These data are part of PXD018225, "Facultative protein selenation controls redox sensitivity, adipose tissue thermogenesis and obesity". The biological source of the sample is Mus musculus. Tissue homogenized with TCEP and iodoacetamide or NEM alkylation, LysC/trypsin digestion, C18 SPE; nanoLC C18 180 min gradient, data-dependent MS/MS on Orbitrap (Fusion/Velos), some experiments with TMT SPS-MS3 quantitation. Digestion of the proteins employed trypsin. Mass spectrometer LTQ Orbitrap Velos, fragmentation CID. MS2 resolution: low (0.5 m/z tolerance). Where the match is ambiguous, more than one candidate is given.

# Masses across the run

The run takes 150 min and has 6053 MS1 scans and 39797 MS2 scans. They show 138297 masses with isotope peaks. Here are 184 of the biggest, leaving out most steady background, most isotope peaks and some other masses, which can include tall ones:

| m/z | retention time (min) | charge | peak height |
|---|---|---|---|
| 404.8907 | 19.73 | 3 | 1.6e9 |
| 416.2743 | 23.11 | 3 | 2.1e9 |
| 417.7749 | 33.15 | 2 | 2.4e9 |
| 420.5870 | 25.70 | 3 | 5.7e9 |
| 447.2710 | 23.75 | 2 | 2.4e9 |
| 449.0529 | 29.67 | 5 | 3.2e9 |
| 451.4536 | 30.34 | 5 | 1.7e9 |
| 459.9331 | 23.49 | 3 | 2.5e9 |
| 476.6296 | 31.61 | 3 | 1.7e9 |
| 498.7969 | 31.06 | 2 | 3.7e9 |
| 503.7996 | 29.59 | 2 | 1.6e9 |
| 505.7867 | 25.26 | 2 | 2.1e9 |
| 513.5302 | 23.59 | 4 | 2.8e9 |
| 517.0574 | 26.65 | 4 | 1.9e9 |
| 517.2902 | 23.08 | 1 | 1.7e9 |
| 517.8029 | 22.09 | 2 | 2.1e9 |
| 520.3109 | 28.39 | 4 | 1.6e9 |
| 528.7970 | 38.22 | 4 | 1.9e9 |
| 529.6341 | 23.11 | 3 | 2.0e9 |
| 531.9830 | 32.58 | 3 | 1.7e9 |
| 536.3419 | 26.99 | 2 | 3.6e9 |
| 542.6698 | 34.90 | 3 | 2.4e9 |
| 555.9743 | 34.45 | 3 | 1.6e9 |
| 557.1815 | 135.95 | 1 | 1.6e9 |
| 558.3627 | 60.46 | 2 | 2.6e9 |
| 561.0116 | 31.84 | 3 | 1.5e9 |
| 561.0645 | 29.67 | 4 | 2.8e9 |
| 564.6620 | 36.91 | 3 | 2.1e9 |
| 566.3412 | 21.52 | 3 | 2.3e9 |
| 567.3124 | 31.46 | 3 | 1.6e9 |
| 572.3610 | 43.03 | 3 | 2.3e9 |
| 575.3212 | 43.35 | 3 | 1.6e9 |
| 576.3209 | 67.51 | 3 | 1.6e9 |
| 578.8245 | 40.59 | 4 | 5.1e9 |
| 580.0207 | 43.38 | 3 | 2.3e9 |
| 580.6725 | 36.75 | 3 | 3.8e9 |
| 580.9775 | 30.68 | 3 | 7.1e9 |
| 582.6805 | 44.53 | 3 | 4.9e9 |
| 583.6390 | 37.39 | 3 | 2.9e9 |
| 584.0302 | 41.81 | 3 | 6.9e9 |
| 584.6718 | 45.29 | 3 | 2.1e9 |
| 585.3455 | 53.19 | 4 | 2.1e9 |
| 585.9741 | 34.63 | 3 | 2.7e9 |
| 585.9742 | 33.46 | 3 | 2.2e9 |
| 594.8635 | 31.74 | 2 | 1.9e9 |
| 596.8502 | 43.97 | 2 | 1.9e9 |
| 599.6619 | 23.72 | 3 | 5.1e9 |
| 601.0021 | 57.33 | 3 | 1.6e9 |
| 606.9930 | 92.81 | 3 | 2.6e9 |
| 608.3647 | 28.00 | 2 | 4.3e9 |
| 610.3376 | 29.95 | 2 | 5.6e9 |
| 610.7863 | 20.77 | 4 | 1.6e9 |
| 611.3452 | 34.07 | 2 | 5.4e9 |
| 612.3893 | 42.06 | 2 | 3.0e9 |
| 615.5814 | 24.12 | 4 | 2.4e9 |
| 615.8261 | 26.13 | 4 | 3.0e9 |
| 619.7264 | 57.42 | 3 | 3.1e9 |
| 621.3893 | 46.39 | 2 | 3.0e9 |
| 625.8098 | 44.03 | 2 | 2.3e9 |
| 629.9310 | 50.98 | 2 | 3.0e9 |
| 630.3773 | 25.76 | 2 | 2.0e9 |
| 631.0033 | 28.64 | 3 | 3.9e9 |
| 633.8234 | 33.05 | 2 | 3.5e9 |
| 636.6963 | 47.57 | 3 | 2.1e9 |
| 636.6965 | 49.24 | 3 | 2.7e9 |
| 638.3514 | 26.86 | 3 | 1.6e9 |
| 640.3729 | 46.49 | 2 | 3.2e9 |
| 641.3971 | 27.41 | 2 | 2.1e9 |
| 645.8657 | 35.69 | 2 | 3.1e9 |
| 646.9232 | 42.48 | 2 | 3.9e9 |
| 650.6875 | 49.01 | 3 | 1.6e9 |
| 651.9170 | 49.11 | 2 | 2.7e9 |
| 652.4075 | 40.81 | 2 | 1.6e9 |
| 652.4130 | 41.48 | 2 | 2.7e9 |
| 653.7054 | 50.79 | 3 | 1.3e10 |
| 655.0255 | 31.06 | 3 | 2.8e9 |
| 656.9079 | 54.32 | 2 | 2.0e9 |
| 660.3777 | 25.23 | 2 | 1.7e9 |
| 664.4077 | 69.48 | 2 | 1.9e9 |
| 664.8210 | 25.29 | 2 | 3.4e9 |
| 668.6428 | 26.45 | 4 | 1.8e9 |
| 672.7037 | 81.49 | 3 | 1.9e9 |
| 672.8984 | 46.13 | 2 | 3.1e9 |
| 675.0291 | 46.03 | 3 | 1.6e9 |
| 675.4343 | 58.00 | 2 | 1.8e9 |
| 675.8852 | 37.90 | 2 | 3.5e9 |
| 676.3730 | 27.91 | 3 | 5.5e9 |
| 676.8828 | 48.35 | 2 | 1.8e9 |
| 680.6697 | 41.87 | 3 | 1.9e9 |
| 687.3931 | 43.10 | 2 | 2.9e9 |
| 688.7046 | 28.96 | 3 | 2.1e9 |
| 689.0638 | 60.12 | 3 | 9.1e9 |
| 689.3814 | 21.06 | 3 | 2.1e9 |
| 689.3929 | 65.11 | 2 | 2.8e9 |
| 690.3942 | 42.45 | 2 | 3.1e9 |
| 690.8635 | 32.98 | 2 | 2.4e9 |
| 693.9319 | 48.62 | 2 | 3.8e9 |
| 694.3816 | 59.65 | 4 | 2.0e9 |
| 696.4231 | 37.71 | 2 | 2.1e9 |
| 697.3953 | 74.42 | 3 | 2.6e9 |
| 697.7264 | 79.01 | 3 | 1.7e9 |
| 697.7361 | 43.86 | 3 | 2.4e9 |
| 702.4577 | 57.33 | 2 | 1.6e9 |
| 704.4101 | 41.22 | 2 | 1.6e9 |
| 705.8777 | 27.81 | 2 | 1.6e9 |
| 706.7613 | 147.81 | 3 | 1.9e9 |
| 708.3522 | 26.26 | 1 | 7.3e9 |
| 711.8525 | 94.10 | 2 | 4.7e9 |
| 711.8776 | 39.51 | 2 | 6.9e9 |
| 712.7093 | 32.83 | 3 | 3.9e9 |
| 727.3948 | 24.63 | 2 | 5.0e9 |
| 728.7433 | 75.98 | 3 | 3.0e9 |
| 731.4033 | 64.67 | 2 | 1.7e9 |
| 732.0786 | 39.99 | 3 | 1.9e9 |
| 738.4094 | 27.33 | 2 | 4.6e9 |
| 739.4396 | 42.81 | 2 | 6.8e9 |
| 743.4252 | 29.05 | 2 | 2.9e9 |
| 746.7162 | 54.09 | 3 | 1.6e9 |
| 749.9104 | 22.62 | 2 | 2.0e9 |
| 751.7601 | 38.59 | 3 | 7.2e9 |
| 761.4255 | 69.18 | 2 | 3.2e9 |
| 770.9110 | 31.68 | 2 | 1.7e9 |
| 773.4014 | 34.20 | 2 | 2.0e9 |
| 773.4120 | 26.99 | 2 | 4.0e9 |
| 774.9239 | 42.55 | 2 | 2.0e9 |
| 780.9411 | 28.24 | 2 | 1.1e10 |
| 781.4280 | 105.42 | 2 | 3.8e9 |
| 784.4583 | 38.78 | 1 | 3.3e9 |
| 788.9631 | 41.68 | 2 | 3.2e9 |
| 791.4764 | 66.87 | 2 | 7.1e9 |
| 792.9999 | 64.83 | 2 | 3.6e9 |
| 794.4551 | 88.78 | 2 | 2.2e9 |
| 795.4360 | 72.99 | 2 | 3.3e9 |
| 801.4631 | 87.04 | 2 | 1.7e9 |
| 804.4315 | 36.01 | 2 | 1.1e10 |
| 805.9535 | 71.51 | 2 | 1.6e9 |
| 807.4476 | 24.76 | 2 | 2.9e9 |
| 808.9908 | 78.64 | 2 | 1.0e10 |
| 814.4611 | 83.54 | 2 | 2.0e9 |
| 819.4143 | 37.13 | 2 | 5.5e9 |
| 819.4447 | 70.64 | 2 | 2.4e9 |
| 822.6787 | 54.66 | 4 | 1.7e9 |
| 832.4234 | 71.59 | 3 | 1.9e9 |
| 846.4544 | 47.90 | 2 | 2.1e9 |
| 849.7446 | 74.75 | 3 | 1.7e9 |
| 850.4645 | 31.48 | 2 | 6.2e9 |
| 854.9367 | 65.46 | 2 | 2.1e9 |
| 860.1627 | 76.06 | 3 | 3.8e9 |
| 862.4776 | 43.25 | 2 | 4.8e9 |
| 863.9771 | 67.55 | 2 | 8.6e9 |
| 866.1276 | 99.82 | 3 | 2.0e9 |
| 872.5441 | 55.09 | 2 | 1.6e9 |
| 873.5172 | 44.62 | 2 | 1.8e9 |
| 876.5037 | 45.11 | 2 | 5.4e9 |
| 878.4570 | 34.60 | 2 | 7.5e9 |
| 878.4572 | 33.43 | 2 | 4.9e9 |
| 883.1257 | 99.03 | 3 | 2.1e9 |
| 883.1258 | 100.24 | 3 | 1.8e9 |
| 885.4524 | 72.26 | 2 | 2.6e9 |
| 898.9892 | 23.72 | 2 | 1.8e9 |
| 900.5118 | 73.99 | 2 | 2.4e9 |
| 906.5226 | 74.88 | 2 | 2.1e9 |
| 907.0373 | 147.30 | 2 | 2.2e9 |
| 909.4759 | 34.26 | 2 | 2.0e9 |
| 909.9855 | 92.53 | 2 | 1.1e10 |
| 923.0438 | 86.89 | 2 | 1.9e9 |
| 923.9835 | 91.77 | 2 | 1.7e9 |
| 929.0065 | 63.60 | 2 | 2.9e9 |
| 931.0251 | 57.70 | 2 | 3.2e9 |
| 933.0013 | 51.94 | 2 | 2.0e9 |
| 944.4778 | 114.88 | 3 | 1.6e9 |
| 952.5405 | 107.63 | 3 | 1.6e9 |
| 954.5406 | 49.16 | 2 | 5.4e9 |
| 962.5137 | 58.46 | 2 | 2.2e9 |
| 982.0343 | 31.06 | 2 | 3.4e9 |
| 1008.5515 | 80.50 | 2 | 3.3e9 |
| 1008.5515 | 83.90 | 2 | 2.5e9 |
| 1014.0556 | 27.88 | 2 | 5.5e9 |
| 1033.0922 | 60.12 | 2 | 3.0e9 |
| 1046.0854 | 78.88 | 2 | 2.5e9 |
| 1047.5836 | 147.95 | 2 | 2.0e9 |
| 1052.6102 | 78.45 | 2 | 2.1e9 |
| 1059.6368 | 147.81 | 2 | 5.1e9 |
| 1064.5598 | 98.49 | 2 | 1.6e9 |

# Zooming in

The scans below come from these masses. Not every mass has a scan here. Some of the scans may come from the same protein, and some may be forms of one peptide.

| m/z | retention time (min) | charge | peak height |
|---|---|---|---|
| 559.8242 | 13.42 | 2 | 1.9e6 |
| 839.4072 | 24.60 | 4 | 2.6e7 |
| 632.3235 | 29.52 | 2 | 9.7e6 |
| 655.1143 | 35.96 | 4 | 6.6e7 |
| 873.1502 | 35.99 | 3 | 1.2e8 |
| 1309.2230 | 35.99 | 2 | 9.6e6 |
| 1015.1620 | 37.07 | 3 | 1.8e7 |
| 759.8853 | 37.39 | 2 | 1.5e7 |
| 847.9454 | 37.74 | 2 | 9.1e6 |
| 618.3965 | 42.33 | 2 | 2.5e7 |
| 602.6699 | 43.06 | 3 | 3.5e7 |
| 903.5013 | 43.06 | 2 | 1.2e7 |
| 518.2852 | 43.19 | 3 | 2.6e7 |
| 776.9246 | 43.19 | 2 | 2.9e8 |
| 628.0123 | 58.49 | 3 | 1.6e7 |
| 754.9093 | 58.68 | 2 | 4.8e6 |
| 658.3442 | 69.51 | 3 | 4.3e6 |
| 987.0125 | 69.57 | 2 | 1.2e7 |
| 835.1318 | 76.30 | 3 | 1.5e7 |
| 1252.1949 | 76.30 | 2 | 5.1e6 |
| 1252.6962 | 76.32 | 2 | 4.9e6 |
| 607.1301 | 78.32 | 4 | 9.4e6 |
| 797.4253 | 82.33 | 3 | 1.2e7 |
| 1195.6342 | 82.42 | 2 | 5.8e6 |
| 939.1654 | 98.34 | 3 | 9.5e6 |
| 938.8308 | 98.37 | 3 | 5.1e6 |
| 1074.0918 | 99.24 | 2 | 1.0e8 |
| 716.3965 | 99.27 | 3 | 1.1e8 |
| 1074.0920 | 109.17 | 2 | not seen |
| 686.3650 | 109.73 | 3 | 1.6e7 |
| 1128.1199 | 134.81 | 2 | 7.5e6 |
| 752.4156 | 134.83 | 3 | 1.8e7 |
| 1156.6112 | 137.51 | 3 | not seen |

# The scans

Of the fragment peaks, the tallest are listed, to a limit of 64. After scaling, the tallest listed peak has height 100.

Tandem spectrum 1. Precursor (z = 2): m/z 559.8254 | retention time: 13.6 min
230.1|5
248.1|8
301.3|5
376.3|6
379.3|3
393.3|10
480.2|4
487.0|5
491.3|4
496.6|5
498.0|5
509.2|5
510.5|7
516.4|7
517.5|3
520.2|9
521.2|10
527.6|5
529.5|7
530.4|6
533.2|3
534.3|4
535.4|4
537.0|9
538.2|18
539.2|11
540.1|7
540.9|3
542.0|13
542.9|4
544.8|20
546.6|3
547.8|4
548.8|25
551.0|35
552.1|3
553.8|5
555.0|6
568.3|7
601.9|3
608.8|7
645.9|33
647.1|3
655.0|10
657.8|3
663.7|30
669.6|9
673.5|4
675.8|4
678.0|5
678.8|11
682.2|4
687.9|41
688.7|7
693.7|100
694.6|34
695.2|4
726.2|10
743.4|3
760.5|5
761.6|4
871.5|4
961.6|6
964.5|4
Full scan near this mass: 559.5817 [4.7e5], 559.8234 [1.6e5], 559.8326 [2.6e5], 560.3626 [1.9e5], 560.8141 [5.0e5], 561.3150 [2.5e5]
Ions assigned: -
Top candidate: unknown

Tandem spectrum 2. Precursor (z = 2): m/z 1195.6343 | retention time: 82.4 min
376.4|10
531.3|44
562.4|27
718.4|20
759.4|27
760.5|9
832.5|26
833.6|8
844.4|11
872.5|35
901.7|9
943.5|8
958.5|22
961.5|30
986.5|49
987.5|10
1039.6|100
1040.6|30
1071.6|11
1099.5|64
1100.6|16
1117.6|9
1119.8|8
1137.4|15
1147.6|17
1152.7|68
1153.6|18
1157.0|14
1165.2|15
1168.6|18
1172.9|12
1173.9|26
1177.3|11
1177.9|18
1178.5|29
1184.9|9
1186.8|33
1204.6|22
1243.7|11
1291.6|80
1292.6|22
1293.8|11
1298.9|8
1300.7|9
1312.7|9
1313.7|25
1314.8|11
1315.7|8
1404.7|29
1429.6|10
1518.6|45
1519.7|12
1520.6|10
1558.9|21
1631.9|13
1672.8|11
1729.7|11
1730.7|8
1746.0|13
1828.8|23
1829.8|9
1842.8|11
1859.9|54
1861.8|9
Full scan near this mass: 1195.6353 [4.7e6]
Ions assigned:
376.4 y1
531.3 b3
562.4 y2
718.4 y4
759.4 b5
760.5 b5+i
832.5 y5
833.6 y5+i
844.4 a6
872.5 b6
943.5 y6-H2O
958.5 a7
961.5 y6
986.5 b7
987.5 b7+i
1071.6 a8
1099.5 b8
1100.6 b8+i
1147.6 y7
1168.6 b9-H2O
1186.8 precursor-H2O(2+)
1204.6 y8
1243.7 b10
1291.6 y9
1292.6 y9+i
1404.7 y10
1429.6 b11
1518.6 y11
1519.7 y11+i
1558.9 b12
1631.9 y12
1672.8 b13
1746.0 y13
1828.8 b15
1829.8 b15+i
1859.9 y14
Top candidate: (tmt)-VSDNNINISGWENGVWK(tmt) (confidence 0.99)
Protein: Peptide-N(4)-(N-acetyl-beta-glucosaminyl)asparagine amidase (Ngly1, Q9JI78)

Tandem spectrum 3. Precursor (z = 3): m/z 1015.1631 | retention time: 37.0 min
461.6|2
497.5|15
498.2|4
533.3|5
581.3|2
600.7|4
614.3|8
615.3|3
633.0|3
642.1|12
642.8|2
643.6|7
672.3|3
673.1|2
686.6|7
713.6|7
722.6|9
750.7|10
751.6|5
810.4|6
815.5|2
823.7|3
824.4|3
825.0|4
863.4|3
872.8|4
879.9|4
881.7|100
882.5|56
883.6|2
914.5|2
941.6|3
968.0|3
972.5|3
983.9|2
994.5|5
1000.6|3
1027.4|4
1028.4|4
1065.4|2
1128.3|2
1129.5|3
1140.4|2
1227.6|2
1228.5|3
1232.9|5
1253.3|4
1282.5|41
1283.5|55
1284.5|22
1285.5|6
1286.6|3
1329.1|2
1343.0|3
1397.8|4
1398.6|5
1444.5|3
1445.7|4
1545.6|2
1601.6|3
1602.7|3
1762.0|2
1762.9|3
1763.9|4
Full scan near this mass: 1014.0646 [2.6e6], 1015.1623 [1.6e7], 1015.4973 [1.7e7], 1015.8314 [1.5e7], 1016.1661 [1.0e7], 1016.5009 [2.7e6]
Ions assigned:
497.5 b4(2+)
581.3 y4
614.3 b6(2+)
642.1 y12(2+)
750.7 b10(2+)
881.7 b12(2+)
1027.4 y9
1128.3 y10
1227.6 b6
1282.5 y12
1601.6 y15
1602.7 y15+i
1762.0 b12
1762.9 b12+i
Top candidate: (tmt)-K(tmt)QYDAYGSAGFDPGTSSSGQGYWR (confidence 0.99)
Protein: DnaJ homolog subfamily A member 3, mitochondrial (Dnaja3, Q99M87)

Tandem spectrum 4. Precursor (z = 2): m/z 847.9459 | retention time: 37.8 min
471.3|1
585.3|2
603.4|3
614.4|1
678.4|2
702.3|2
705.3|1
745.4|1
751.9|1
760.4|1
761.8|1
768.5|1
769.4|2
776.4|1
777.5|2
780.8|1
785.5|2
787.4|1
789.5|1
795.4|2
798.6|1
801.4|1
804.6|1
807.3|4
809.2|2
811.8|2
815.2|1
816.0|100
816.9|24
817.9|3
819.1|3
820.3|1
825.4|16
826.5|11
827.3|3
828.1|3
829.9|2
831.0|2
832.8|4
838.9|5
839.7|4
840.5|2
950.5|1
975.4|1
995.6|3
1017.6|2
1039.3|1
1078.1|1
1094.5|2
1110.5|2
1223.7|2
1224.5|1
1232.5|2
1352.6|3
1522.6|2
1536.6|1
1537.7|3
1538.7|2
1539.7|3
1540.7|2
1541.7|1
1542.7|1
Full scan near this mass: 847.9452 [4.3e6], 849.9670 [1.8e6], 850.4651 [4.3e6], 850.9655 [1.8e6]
Ions assigned:
678.4 y6
807.3 y7
838.9 precursor-H2O(2+)
1110.5 y10
1352.6 y12
Top candidate: (tmt)-LQNAMTESGVM(ox)LR (confidence 0.90)
Protein: Large ribosomal subunit protein uL18m (Mrpl18, Q9CQL5)

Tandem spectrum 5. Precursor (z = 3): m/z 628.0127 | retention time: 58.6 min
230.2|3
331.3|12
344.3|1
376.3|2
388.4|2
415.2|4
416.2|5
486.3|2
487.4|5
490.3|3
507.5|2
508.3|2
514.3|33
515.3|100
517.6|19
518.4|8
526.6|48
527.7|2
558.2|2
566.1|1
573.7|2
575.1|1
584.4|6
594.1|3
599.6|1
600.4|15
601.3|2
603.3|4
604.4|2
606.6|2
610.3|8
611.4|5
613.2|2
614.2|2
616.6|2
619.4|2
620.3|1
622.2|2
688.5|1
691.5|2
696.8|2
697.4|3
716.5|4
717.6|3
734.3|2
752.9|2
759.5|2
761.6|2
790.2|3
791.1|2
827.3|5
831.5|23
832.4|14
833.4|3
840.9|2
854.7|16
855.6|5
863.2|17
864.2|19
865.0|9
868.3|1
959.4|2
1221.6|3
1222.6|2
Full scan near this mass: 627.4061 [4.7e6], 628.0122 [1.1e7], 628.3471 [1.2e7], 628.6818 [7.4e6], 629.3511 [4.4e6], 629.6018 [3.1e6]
Ions assigned:
331.3 y3(2+)
416.2 b5(2+)
490.3 b2
517.6 y6-H2O(2+) or y6-NH3(2+)
526.6 y6(2+)
603.3 b3
604.4 b3+i
622.2 precursor-H2O(3+)
696.8 y9(2+)
716.5 b4
761.6 y10(2+)
790.2 b9(2+)
831.5 b5
832.4 b5+i
854.7 b10(2+)
1221.6 b8
1222.6 b8+i
Top candidate: (tmt)-MELLDQFDK(tmt)ER (confidence 0.99)
Protein: RIKEN cDNA 9330159F19 gene (9330159F19Rik, D3Z623)

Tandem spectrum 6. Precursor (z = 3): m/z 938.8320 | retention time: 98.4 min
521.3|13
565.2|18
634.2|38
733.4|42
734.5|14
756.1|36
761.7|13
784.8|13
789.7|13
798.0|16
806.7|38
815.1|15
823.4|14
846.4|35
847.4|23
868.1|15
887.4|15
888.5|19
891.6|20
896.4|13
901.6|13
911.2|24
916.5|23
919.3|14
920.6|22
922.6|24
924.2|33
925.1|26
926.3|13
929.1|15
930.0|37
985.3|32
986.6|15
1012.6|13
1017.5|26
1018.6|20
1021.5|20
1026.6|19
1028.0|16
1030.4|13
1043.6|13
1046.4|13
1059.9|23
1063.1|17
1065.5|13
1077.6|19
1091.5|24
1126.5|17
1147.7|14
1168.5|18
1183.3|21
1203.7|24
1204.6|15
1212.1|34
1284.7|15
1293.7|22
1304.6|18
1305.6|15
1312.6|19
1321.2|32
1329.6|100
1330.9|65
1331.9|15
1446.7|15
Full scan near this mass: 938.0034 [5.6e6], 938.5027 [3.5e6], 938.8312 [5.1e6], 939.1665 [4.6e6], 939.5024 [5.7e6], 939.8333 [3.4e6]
Ions assigned:
521.3 b3
634.2 b4
733.4 b5
734.5 b5+i
756.1 y13(2+)
806.7 y14(2+)
846.4 b6
847.4 b6+i
985.3 y16(2+)
1026.6 b16-H2O(2+) or y9-NH3
1043.6 y9
1147.7 y19(2+)
1183.3 y20(2+)
1203.7 b8
1204.6 b8+i
1212.1 y21(2+)
1284.7 y11
1304.6 b9
1305.6 b9+i
Top candidate: (tmt)-YGALVIC(nem)ETPEQIANLEEVGRR (confidence 0.90)
Protein: Elongation factor Ts, mitochondrial (Tsfm, Q9CZR8)

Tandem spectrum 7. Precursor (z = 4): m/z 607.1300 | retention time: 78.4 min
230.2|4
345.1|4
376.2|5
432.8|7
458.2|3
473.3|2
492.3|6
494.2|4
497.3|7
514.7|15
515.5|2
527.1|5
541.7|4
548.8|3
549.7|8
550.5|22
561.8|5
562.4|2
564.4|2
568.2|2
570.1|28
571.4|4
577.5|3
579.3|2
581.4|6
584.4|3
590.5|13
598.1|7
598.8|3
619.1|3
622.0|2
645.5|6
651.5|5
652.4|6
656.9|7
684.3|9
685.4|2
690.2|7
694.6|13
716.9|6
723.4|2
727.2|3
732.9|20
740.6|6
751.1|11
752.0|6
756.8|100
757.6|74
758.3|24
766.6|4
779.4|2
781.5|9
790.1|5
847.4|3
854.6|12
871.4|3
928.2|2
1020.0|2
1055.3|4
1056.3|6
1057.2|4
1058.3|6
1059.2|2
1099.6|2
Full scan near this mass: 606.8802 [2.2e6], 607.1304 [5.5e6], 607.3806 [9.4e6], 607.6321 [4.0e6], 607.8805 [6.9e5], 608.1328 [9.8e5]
Ions assigned:
345.1 b1
376.2 y1
458.2 b2
571.4 b3
652.4 b7(2+)
684.3 b4 or b11(3+)
694.6 y11(3+)
716.9 b8(2+)
740.6 y6(2+)
781.5 b9(2+)
790.1 y7(2+)
928.2 y9(2+)
Top candidate: (tmt)-DIILYVK(tmt)EEMK(tmt)K(tmt) (confidence 0.99)
Protein: eIF5-mimic protein 2 (Bzw1, Q9CQC6)

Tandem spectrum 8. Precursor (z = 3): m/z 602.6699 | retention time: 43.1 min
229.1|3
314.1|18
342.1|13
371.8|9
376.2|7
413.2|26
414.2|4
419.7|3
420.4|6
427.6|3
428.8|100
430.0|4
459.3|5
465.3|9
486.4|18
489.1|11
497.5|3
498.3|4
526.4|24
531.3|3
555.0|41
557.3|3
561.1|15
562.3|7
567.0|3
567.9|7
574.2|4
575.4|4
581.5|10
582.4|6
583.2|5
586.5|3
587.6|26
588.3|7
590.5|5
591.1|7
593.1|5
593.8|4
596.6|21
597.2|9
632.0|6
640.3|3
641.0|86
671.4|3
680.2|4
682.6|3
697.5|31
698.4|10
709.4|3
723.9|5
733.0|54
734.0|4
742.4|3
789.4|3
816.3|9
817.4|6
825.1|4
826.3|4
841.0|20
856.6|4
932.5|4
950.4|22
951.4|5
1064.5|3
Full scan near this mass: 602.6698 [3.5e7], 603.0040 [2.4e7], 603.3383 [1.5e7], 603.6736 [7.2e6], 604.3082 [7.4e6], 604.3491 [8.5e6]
Ions assigned:
314.1 a2
342.1 b2
371.8 y4(2+)
413.2 b3
414.2 b3+i
428.8 y5(2+)
465.3 y10(3+)
486.4 y6(2+)
489.1 y11(3+)
526.4 b4
555.0 y7(2+)
581.5 b10(2+)
597.2 b5
641.0 y9(2+)
697.5 y10(2+)
733.0 y11(2+)
742.4 y4
789.4 y12(2+)
816.3 b12(2+)
856.6 y5
950.4 b8
951.4 b8+i
1064.5 b9
Top candidate: C(nem)LALATHDNPLK(tmt)R (confidence 0.99)
Protein: Sarcoplasmic/endoplasmic reticulum calcium ATPase 2 (Atp2a2, O55143)

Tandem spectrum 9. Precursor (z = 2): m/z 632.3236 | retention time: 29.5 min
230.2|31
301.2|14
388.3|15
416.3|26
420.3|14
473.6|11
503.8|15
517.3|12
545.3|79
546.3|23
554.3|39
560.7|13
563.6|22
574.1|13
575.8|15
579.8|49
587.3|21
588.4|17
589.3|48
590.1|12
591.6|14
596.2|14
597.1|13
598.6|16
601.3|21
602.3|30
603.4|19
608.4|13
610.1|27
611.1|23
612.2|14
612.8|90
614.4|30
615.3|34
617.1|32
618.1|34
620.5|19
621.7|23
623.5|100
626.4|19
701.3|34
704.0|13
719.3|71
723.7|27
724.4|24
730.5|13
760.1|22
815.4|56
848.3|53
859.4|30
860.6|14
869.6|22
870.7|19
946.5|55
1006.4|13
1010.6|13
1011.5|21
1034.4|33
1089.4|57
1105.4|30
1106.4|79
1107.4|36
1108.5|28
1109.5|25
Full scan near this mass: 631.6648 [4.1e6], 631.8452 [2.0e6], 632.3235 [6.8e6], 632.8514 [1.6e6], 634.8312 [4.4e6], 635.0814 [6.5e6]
Ions assigned: -
Top candidate: not identified

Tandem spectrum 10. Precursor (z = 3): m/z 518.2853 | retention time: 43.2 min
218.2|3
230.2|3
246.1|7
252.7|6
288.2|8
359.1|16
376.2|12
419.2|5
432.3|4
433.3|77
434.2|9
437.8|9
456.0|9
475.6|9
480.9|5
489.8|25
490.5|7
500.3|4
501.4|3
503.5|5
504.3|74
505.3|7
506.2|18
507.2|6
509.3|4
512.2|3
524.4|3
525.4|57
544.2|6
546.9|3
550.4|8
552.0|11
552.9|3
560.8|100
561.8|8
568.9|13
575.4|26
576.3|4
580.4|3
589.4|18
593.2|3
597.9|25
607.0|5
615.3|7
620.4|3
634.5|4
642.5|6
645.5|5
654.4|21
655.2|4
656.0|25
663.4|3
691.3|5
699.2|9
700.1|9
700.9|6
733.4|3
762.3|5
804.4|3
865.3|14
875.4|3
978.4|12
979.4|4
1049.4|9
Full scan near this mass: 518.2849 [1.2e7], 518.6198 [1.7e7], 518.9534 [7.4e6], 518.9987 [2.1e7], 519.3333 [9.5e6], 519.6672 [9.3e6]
Ions assigned:
246.1 b2
252.7 y3(2+)
288.2 y4(2+)
359.1 b3
376.2 y1
433.3 y2
434.2 y2+i
489.8 b9(2+)
504.3 y3
505.3 y3+i
506.2 b4
507.2 b4+i
524.4 y9(2+)
525.4 b10(2+)
552.0 b11-H2O(2+)
560.8 b11(2+)
575.4 y4
593.2 b5
597.9 y10(2+)
654.4 y11(2+)
733.4 b7-H2O
865.3 b8
978.4 b9
979.4 b9+i
1049.4 b10
Top candidate: NMLFSGTNIAAGK(tmt) (confidence 0.99)
Protein: Sarcoplasmic/endoplasmic reticulum calcium ATPase 2 (Atp2a2, O55143) (or a close relative)

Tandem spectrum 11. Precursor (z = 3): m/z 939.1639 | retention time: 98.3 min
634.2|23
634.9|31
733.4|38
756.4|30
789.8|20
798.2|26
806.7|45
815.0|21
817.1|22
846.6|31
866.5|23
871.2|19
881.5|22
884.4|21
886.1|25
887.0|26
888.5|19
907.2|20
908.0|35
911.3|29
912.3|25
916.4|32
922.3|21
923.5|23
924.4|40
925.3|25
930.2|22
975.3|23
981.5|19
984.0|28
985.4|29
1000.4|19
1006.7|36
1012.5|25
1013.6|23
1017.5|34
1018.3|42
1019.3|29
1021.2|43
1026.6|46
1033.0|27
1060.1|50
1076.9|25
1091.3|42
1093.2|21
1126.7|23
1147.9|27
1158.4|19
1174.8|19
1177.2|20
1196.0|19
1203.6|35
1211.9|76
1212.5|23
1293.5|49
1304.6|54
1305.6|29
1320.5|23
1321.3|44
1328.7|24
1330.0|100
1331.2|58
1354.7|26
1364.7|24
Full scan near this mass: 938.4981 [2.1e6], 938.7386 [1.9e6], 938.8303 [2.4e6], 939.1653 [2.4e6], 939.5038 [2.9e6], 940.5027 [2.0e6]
Ions assigned:
733.4 b5
756.4 y13(2+)
806.7 y14(2+)
846.6 b6
871.2 y15(2+)
922.3 b14(2+)
985.4 y16(2+)
1026.6 b16-H2O(2+) or y9-NH3
1091.3 y18(2+) or b17-H2O(2+)
1147.9 y19(2+)
1203.6 b8
1211.9 y21(2+)
1304.6 b9
1305.6 b9+i
Top candidate: (tmt)-YGALVIC(nem)ETPEQIANLEEVGRR via the M+1 peak (confidence 0.55); else (tmt)-YGALVIC(nem)ETPEQ(deam)IANLEEVGRR (confidence 0.20); else (tmt)-YGALVIC(nem)ETPEQIAN(deam)LEEVGRR (confidence 0.15)
Either deamidation, or the instrument picked a heavier isotope.
Protein: Elongation factor Ts, mitochondrial (Tsfm, Q9CZR8)

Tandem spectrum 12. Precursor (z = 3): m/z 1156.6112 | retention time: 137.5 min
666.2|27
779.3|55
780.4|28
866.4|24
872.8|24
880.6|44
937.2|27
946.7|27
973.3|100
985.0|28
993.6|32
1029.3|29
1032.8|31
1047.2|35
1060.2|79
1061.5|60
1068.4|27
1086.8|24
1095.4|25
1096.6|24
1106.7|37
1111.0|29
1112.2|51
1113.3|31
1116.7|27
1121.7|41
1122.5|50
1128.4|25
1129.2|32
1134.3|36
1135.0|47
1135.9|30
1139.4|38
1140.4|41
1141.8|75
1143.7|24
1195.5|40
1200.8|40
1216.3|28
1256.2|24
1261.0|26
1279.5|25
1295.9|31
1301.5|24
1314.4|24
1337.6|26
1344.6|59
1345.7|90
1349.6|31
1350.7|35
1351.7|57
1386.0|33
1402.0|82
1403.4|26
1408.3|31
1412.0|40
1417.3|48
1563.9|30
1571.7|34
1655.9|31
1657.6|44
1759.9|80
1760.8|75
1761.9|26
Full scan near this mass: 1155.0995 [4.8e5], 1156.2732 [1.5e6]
Ions assigned:
666.2 b3
779.3 b4
780.4 b4+i
866.4 b5
880.6 y13(2+)
1060.2 y16(2+)
1068.4 b7
1116.7 y17(2+)
1139.4 b8
1200.8 y19(2+)
1301.5 y21(2+)
1349.6 b10
1402.0 y23(2+)
1417.3 b21(2+)
1563.9 y11
1759.9 y13
1760.8 y13+i
Top candidate: (tmt)-SYWLSTTAPLPMMPVAEEEIK(tmt)PYISR (confidence 0.85)
Protein: Collagen alpha-2(IV) chain (Col4a2, P08122)

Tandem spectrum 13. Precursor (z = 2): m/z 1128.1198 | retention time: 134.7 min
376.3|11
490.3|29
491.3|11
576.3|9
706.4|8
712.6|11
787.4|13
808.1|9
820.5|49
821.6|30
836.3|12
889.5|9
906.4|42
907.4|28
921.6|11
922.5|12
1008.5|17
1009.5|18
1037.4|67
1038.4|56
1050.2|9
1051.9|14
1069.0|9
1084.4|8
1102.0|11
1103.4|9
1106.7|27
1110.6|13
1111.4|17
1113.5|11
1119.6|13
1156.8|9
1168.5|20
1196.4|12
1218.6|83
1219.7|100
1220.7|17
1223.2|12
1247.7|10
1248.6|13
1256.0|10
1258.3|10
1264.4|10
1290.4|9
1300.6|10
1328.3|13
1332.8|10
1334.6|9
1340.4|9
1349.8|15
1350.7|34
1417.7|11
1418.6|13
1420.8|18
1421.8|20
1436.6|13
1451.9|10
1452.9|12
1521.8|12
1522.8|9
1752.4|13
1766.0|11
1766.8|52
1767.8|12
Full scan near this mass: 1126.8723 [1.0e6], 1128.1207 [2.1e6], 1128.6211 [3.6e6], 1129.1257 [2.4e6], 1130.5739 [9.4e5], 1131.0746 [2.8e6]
Ions assigned:
376.3 y1
490.3 b2
491.3 b2+i
576.3 y3
706.4 y4-NH3 or a4
820.5 y5
821.6 y5+i
906.4 b6
907.4 b6+i
921.6 y6
1008.5 y7
1009.5 a7
1037.4 b7
1038.4 b7+i
1218.6 y9
1247.7 b9
1334.6 b10
1349.8 y10
1417.7 b11-H2O
1420.8 y11
1421.8 y11+i
1521.8 y12
1522.8 y12+i
1766.0 y14
1766.8 b14
1767.8 b14+i
Top candidate: (tmt)-MEPFTAMPLSTPFSLK(tmt) (confidence 0.99)
Protein: Nuclear envelope pore membrane protein POM 121 (Pom121, Q8K3Z9)

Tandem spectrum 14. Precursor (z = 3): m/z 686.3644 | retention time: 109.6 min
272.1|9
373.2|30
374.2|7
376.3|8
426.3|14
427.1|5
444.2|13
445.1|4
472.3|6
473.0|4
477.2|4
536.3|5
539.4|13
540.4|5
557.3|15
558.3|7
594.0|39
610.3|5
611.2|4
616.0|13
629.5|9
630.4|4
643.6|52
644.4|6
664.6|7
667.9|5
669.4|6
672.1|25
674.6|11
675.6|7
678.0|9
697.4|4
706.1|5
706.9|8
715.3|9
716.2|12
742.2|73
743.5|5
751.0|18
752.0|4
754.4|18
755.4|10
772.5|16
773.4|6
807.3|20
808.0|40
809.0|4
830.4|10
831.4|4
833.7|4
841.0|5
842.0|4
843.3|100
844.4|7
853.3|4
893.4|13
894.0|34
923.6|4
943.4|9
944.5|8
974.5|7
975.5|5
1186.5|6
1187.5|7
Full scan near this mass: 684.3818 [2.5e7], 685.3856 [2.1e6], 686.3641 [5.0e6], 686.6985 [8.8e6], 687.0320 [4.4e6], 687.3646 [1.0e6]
Ions assigned:
272.1 y2
373.2 y3
374.2 y3+i
426.3 y4-H2O
427.1 y4-H2O+i
444.2 y4
445.1 y4+i
539.4 y5-H2O
540.4 y5-H2O+i
557.3 y5
558.3 y5+i
594.0 b7(2+)
610.3 y6-H2O
643.6 b8(2+)
672.1 b9(2+)
697.4 y7-H2O
715.3 y7 or b10(2+)
742.2 b11-H2O(2+)
751.0 b11(2+)
754.4 y8-H2O
755.4 y8-H2O+i
772.5 y8
773.4 y8+i
807.3 b12(2+)
830.4 b4
831.4 b4+i
843.3 b13(2+)
893.4 b14(2+)
943.4 b5
1186.5 b7
Top candidate: (tmt)-IQC(nem)MLQDVGSALATPR (confidence 0.99)
Protein: Corrinoid adenosyltransferase MMAB (Mmab, Q9D273)

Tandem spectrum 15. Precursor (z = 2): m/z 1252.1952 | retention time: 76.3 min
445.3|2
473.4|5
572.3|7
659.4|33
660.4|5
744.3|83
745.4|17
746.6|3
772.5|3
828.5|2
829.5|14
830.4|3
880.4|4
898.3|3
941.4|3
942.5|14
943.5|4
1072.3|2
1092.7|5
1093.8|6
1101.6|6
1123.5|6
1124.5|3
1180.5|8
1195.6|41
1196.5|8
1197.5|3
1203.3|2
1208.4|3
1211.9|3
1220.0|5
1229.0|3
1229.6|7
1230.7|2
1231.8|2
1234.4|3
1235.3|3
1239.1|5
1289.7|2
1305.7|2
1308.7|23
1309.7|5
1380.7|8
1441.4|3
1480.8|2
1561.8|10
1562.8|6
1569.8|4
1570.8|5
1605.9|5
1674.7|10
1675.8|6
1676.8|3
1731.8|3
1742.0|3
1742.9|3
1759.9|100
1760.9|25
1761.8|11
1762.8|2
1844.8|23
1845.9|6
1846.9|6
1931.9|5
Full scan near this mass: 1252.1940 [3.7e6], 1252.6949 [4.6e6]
Ions assigned:
445.3 a2
572.3 b3
659.4 y4
660.4 y4+i
744.3 b5
745.4 b5+i
772.5 y5
829.5 y6
830.4 y6+i
898.3 b7
942.5 y7
943.5 y7+i
1123.5 b9
1124.5 b9+i
1180.5 b10
1195.6 y10
1196.5 y10+i
1305.7 y11-H2O
1308.7 b11
1309.7 b11+i
1380.7 y12
1561.8 b14
1562.8 b14+i
1605.9 y14
1674.7 b15
1675.8 b15+i
1731.8 b16
1742.0 y16-H2O
1759.9 y16
1760.9 y16+i
1844.8 b17
1845.9 b17+i
1931.9 y18
Top candidate: (tmt)-GWVGDPGPQGQPGVLGLPGEK(tmt) (confidence 0.99)
Protein: Collagen alpha-2(IV) chain (Col4a2, P08122)

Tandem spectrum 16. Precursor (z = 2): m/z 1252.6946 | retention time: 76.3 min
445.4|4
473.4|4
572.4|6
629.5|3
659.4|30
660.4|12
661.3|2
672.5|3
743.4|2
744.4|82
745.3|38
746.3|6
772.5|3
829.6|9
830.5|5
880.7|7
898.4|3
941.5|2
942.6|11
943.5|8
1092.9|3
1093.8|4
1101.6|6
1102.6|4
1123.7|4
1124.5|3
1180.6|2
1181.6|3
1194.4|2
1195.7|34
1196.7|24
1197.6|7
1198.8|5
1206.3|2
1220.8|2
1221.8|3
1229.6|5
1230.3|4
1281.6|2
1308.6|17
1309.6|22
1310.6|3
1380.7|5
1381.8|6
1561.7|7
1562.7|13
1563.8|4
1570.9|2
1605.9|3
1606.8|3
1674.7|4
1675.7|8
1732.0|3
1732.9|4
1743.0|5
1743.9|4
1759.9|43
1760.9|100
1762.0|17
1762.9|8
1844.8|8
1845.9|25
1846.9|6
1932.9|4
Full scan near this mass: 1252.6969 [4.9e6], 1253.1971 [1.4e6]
Ions assigned:
445.4 a2
473.4 b2
572.4 b3
629.5 b4
659.4 y4
660.4 y4+i
744.4 b5
745.3 b5+i
772.5 y5
829.6 y6
830.5 y6+i
898.4 b7
942.6 y7
943.5 y7+i
1123.7 b9
1124.5 b9+i
1180.6 b10
1195.7 y10
1196.7 y10+i
1308.6 b11
1380.7 y12
1561.7 b14
1605.9 y14
1606.8 y14+i
1674.7 b15
1732.0 b16
1732.9 b16+i
1743.0 y16-NH3
1743.9 y16-NH3+i
1759.9 y16
1844.8 b17
Top candidate: (tmt)-GWVGDPGPQGQPGVLGLPGEK(tmt) via the M+1 peak (confidence 0.80); else (tmt)-GWVGDPGPQ(deam)GQPGVLGLPGEK(tmt) (confidence 0.10); else (tmt)-GWVGDPGPQGQ(deam)PGVLGLPGEK(tmt) (confidence 0.05)
Either deamidation, or the instrument picked a heavier isotope.
Protein: Collagen alpha-2(IV) chain (Col4a2, P08122)

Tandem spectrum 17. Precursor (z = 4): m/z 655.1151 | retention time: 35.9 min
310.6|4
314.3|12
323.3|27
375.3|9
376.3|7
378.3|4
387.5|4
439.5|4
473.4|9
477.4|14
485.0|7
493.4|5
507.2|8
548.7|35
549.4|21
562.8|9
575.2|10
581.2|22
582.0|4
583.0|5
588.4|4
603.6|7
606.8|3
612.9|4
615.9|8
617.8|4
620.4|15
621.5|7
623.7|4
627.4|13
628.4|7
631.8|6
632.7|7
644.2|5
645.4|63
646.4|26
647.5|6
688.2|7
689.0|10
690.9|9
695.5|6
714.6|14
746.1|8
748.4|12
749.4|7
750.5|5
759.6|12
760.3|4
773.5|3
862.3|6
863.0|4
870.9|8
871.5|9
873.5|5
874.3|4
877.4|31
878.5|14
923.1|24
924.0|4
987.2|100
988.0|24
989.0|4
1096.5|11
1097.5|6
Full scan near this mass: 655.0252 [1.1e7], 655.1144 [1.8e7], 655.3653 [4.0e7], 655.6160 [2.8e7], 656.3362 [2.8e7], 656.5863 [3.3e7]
Ions assigned:
323.3 y4(2+)
375.3 b4(2+)
477.4 y2
507.2 b2
548.7 y10(3+) or y3
581.2 y11(3+)
620.4 b3
621.5 b3+i
627.4 y4-H2O
628.4 y4-H2O+i
645.4 y4
646.4 y4+i
759.6 b9(2+)
773.5 y5
870.9 y11(2+)
873.5 b10(2+)
877.4 b5
878.5 b5+i
923.1 b11(2+)
987.2 b12(2+)
Top candidate: (tmt)-NYLEQPGK(tmt)EC(nem)VQPATK(tmt) (confidence 0.99)
Protein: Sarcoplasmic/endoplasmic reticulum calcium ATPase 2 (Atp2a2, O55143)

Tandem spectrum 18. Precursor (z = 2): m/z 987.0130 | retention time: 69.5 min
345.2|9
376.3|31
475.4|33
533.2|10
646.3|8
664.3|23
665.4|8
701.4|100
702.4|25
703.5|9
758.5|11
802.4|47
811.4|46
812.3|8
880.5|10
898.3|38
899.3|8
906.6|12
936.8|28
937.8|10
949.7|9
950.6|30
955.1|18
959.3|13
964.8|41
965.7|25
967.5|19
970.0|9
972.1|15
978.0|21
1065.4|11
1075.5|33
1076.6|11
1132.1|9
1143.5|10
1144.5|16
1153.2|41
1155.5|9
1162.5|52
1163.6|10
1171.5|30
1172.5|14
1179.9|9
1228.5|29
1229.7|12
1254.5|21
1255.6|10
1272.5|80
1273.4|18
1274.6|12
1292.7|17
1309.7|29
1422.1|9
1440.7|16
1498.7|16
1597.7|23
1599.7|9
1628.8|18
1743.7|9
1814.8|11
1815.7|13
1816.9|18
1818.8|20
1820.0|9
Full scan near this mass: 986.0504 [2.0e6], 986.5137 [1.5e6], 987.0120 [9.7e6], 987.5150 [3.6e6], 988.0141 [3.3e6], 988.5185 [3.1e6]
Ions assigned:
345.2 b1
376.3 y1
475.4 y2
533.2 b3
646.3 b4-H2O
664.3 b4
665.4 b4+i
701.4 y4
702.4 y4+i
802.4 y5
811.4 b5
812.3 b5+i
898.3 b6
899.3 b6+i
967.5 b7-H2O
978.0 precursor-H2O(2+)
1075.5 y7
1076.6 y7+i
1143.5 a8
1162.5 y8
1163.6 y8+i
1171.5 b8
1172.5 b8+i
1254.5 b9-H2O
1255.6 b9-H2O+i
1272.5 b9
1273.4 b9+i
1292.7 y9-NH3
1309.7 y9
1440.7 y10
1498.7 b11
1597.7 b12
1628.8 y12
Top candidate: (tmt)-DSTMFSSWTPEVK(tmt) (confidence 0.99)
Protein: RIKEN cDNA 9330159F19 gene (9330159F19Rik, D3Z623)

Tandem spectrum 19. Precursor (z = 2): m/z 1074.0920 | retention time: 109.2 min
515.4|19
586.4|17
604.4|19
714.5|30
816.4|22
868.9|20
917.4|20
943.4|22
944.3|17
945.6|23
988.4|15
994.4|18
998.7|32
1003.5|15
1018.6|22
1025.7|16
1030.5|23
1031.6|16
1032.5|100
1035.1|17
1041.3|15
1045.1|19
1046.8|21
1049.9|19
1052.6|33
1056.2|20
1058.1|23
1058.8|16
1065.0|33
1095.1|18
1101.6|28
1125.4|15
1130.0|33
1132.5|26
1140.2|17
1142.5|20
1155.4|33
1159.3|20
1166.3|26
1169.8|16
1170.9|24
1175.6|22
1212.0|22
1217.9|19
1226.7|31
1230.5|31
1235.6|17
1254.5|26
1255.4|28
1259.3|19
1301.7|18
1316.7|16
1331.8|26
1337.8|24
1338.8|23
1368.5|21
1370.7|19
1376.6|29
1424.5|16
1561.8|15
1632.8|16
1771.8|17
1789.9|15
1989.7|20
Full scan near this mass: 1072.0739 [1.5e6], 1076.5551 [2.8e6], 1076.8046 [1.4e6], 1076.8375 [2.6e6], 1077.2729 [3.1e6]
Ions assigned:
515.4 b3
586.4 b4
604.4 y3
816.4 b6
917.4 b7
945.6 y5
988.4 b8
1046.8 y6
1065.0 precursor-H2O(2+)
1101.6 b9
1142.5 y7-NH3
1230.5 y8
1331.8 y9
1561.8 y11
1632.8 y12
1771.8 b14
Top candidate: (tmt)-VGEATETALTC(nem)LVEK(tmt) (confidence 0.99)
Protein: Sarcoplasmic/endoplasmic reticulum calcium ATPase 2 (Atp2a2, O55143) (or a close relative)

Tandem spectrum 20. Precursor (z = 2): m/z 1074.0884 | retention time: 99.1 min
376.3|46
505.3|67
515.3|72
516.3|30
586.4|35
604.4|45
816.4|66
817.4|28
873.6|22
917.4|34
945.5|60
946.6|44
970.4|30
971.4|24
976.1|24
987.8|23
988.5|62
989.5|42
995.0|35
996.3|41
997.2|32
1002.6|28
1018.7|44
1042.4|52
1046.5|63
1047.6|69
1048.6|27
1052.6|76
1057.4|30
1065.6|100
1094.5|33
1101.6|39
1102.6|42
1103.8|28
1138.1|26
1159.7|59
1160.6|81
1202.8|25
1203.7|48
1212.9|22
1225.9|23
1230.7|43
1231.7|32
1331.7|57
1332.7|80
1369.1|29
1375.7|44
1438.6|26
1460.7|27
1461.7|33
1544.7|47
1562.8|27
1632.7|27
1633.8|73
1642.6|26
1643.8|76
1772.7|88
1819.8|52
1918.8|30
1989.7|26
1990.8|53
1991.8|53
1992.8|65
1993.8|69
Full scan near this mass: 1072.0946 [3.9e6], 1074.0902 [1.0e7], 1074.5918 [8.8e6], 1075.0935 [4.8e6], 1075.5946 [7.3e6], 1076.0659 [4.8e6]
The same precursor as scan 19, but 10 min earlier. Recurring here: scan 19's b7, b8, b9, y3, y5, y6, y8 and y9.
Ions assigned:
376.3 y1
505.3 y2
515.3 b3
516.3 b3+i
586.4 b4
604.4 y3
816.4 b6
817.4 b6+i
917.4 b7
945.5 y5
946.6 y5+i
988.5 b8
989.5 b8+i
1046.5 y6
1101.6 b9
1159.7 y7
1202.8 b10
1230.7 y8
1231.7 y8+i
1331.7 y9
1460.7 y10
Top candidate: (tmt)-VGEATETALTC(nem)LVEK(tmt) (confidence 0.99)
Protein: Sarcoplasmic/endoplasmic reticulum calcium ATPase 2 (Atp2a2, O55143) (or a close relative)

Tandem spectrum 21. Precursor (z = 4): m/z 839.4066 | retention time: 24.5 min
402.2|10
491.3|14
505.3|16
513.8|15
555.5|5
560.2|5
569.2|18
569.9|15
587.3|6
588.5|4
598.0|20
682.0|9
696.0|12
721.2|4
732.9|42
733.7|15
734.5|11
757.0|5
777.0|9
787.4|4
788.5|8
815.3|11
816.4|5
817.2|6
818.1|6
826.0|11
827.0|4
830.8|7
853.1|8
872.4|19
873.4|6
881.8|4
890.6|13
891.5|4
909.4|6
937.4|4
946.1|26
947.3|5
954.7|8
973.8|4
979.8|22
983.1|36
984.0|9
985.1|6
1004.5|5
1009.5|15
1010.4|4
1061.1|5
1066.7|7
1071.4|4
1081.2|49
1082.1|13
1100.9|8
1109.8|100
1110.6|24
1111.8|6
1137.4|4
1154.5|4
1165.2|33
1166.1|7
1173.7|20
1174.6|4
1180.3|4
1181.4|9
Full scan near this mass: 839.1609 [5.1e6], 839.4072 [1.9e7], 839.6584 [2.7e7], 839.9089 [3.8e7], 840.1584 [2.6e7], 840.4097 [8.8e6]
Ions assigned:
402.2 b2
505.3 b8(2+)
569.2 b4-H2O or b9(2+)
587.3 b4
598.0 b10(2+)
696.0 b12(2+)
732.9 y15(2+)
815.3 b6
826.0 y17(2+)
853.1 b15(2+)
872.4 b7
873.4 b7+i
890.6 y18(2+)
983.1 y20(2+)
1009.5 b8
1010.4 b8+i
1081.2 y22(2+)
1109.8 y23(2+)
1154.5 y12
1173.7 y24(2+)
Top candidate: (tmt)-GDQGPMGHQGPVGQEGEPGRPGSPGLP(ox)GMP(ox)GR (confidence 0.15); else (tmt)-GDQGPMGHQGPVGQEGEPGRPGSPGLP(ox)GM(ox)PGR (confidence 0.10); else (tmt)-GDQGPMGHQGPVGQEGEPGRPGSPGLPGM(ox)P(ox)GR (confidence 0.10); else (tmt)-GDQGPMGHQGPVGQEGEPGRP(ox)GSP(ox)GLPGMPGR (confidence 0.05)
The doubt is over which residue is modified.
Protein: Collagen alpha-2(IV) chain (Col4a2, P08122), if the peptide is right

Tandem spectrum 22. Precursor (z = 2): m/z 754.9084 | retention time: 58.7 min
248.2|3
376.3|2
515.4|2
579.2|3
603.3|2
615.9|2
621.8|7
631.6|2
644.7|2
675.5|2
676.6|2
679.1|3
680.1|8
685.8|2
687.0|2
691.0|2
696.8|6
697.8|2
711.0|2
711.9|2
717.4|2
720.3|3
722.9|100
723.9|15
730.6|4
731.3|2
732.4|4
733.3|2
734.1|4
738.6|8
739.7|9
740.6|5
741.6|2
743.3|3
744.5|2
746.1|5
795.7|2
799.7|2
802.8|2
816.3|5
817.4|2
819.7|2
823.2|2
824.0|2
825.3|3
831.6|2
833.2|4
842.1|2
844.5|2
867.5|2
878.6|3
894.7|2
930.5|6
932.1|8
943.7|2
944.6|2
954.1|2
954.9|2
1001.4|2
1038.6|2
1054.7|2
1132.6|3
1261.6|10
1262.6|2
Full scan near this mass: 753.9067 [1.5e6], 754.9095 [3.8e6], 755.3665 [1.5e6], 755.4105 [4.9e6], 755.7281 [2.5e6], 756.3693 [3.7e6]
Ions assigned:
376.3 y1
579.2 b3
746.1 precursor-H2O(2+)
930.5 y5
1001.4 y6
1132.6 y7
Top candidate: (tmt)-M(ox)MAPFFYK(tmt) (confidence 0.85); else (tmt)-MM(ox)APFFYK(tmt) (confidence 0.05)
The doubt is over which residue is modified.
Protein: Plasma protease C1 inhibitor (Serping1, P97290)

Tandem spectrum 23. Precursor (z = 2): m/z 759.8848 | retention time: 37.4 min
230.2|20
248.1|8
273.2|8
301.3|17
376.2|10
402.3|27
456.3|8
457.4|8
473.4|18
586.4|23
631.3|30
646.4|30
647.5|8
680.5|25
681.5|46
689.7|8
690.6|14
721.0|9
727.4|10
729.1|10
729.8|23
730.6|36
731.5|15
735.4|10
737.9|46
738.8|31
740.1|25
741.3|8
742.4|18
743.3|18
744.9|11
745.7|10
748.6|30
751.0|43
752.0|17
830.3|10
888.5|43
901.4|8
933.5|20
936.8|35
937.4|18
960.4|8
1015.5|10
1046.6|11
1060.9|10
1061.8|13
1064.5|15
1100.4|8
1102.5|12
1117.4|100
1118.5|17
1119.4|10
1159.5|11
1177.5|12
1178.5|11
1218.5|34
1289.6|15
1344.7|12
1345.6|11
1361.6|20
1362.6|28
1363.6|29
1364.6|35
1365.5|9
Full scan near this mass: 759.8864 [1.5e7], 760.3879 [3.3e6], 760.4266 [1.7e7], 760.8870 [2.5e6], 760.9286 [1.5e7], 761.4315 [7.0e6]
Ions assigned:
273.2 a1
301.3 b1
402.3 b2
631.3 y5
646.4 b4
647.5 b4+i
751.0 precursor-H2O(2+)
888.5 b6
1100.4 y9-NH3
1117.4 y9
1118.5 y9+i
1218.5 y10
1344.7 b10
1345.6 b10+i
Top candidate: (tmt)-ATPFIEC(nem)NGGR (confidence 0.99)
Protein: Collagen alpha-2(IV) chain (Col4a2, P08122)

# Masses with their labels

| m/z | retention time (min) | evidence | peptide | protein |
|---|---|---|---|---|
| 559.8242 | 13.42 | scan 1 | not assigned | - |
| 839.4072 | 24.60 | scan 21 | (tmt)-GDQGPMGHQGPVGQEGEPGRPGSPGLP(ox)GMP(ox)GR (only a guess) | Col4a2, if the peptide is right |
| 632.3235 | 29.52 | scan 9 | not assigned | - |
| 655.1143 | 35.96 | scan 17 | (tmt)-NYLEQPGK(tmt)EC(nem)VQPATK(tmt) | Atp2a2 |
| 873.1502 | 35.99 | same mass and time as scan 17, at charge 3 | (tmt)-NYLEQPGK(tmt)EC(nem)VQPATK(tmt) | Atp2a2 |
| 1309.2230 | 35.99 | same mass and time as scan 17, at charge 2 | (tmt)-NYLEQPGK(tmt)EC(nem)VQPATK(tmt) | Atp2a2 |
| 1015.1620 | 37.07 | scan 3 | (tmt)-K(tmt)QYDAYGSAGFDPGTSSSGQGYWR | Dnaja3 |
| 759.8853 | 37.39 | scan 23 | (tmt)-ATPFIEC(nem)NGGR | Col4a2 |
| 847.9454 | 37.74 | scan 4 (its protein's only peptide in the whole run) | (tmt)-LQNAMTESGVM(ox)LR | Mrpl18 (rests on one peptide) |
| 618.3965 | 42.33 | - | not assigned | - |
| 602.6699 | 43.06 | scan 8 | C(nem)LALATHDNPLK(tmt)R | Atp2a2 |
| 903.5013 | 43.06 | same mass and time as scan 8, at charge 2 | C(nem)LALATHDNPLK(tmt)R | Atp2a2 |
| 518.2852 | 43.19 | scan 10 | NMLFSGTNIAAGK(tmt) | Atp2a2 (or a close relative) |
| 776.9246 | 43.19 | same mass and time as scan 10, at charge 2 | NMLFSGTNIAAGK(tmt) | Atp2a2 (or a close relative) |
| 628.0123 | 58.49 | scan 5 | (tmt)-MELLDQFDK(tmt)ER | RIKEN cDNA 9330159F19 gene (D3Z623) |
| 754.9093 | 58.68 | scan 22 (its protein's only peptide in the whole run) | (tmt)-M(ox)MAPFFYK(tmt) (site uncertain) | Serping1 (rests on one peptide) |
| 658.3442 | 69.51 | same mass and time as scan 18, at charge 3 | (tmt)-DSTMFSSWTPEVK(tmt) | RIKEN cDNA 9330159F19 gene (D3Z623) |
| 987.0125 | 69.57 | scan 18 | (tmt)-DSTMFSSWTPEVK(tmt) | RIKEN cDNA 9330159F19 gene (D3Z623) |
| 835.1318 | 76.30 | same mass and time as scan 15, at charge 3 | (tmt)-GWVGDPGPQGQPGVLGLPGEK(tmt) | Col4a2 |
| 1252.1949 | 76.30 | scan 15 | (tmt)-GWVGDPGPQGQPGVLGLPGEK(tmt) | Col4a2 |
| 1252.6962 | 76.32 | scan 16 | (tmt)-GWVGDPGPQGQPGVLGLPGEK(tmt) via the M+1 peak (uncertain) | Col4a2 |
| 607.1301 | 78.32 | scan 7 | (tmt)-DIILYVK(tmt)EEMK(tmt)K(tmt) | Bzw1 |
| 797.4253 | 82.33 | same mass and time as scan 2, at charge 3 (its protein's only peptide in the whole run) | (tmt)-VSDNNINISGWENGVWK(tmt) | Ngly1 (rests on one peptide) |
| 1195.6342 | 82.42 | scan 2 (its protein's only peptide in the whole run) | (tmt)-VSDNNINISGWENGVWK(tmt) | Ngly1 (rests on one peptide) |
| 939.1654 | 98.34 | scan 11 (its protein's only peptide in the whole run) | (tmt)-YGALVIC(nem)ETPEQIANLEEVGRR via the M+1 peak (uncertain) | Tsfm (rests on one peptide) |
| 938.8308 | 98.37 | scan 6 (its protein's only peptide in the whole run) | (tmt)-YGALVIC(nem)ETPEQIANLEEVGRR | Tsfm (rests on one peptide) |
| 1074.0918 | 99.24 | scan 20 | (tmt)-VGEATETALTC(nem)LVEK(tmt) | Atp2a2 (or a close relative) |
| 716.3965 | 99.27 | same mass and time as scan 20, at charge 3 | (tmt)-VGEATETALTC(nem)LVEK(tmt) | Atp2a2 (or a close relative) |
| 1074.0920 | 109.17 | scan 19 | (tmt)-VGEATETALTC(nem)LVEK(tmt) | Atp2a2 (or a close relative) |
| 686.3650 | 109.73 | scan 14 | (tmt)-IQC(nem)MLQDVGSALATPR | Mmab |
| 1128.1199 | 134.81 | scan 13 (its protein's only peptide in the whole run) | (tmt)-MEPFTAMPLSTPFSLK(tmt) | Pom121 (rests on one peptide) |
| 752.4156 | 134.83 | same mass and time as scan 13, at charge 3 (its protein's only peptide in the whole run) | (tmt)-MEPFTAMPLSTPFSLK(tmt) | Pom121 (rests on one peptide) |
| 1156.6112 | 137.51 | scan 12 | (tmt)-SYWLSTTAPLPMMPVAEEEIK(tmt)PYISR | Col4a2 |

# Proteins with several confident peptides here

- Scans 5 and 18: 2 peptides of RIKEN cDNA 9330159F19 gene (9330159F19Rik, D3Z623). These scans cover residues 33-43 and 335-347 of its 648 residues.
- Scans 8, 10, 17, 19 and 20: 4 peptides of Sarcoplasmic/endoplasmic reticulum calcium ATPase 2 (Atp2a2, O55143). These scans cover residues 206-218, 437-451, 560-572 and 989-1004 of its 1044 residues. 2 of the peptides could also come from a close relative.
- Scans 12, 15, 16 and 23: 3 peptides of Collagen alpha-2(IV) chain (Col4a2, P08122). These scans cover residues 1321-1341, 1559-1584 and 1647-1657 of its 1707 residues. Scan 21 may belong here too.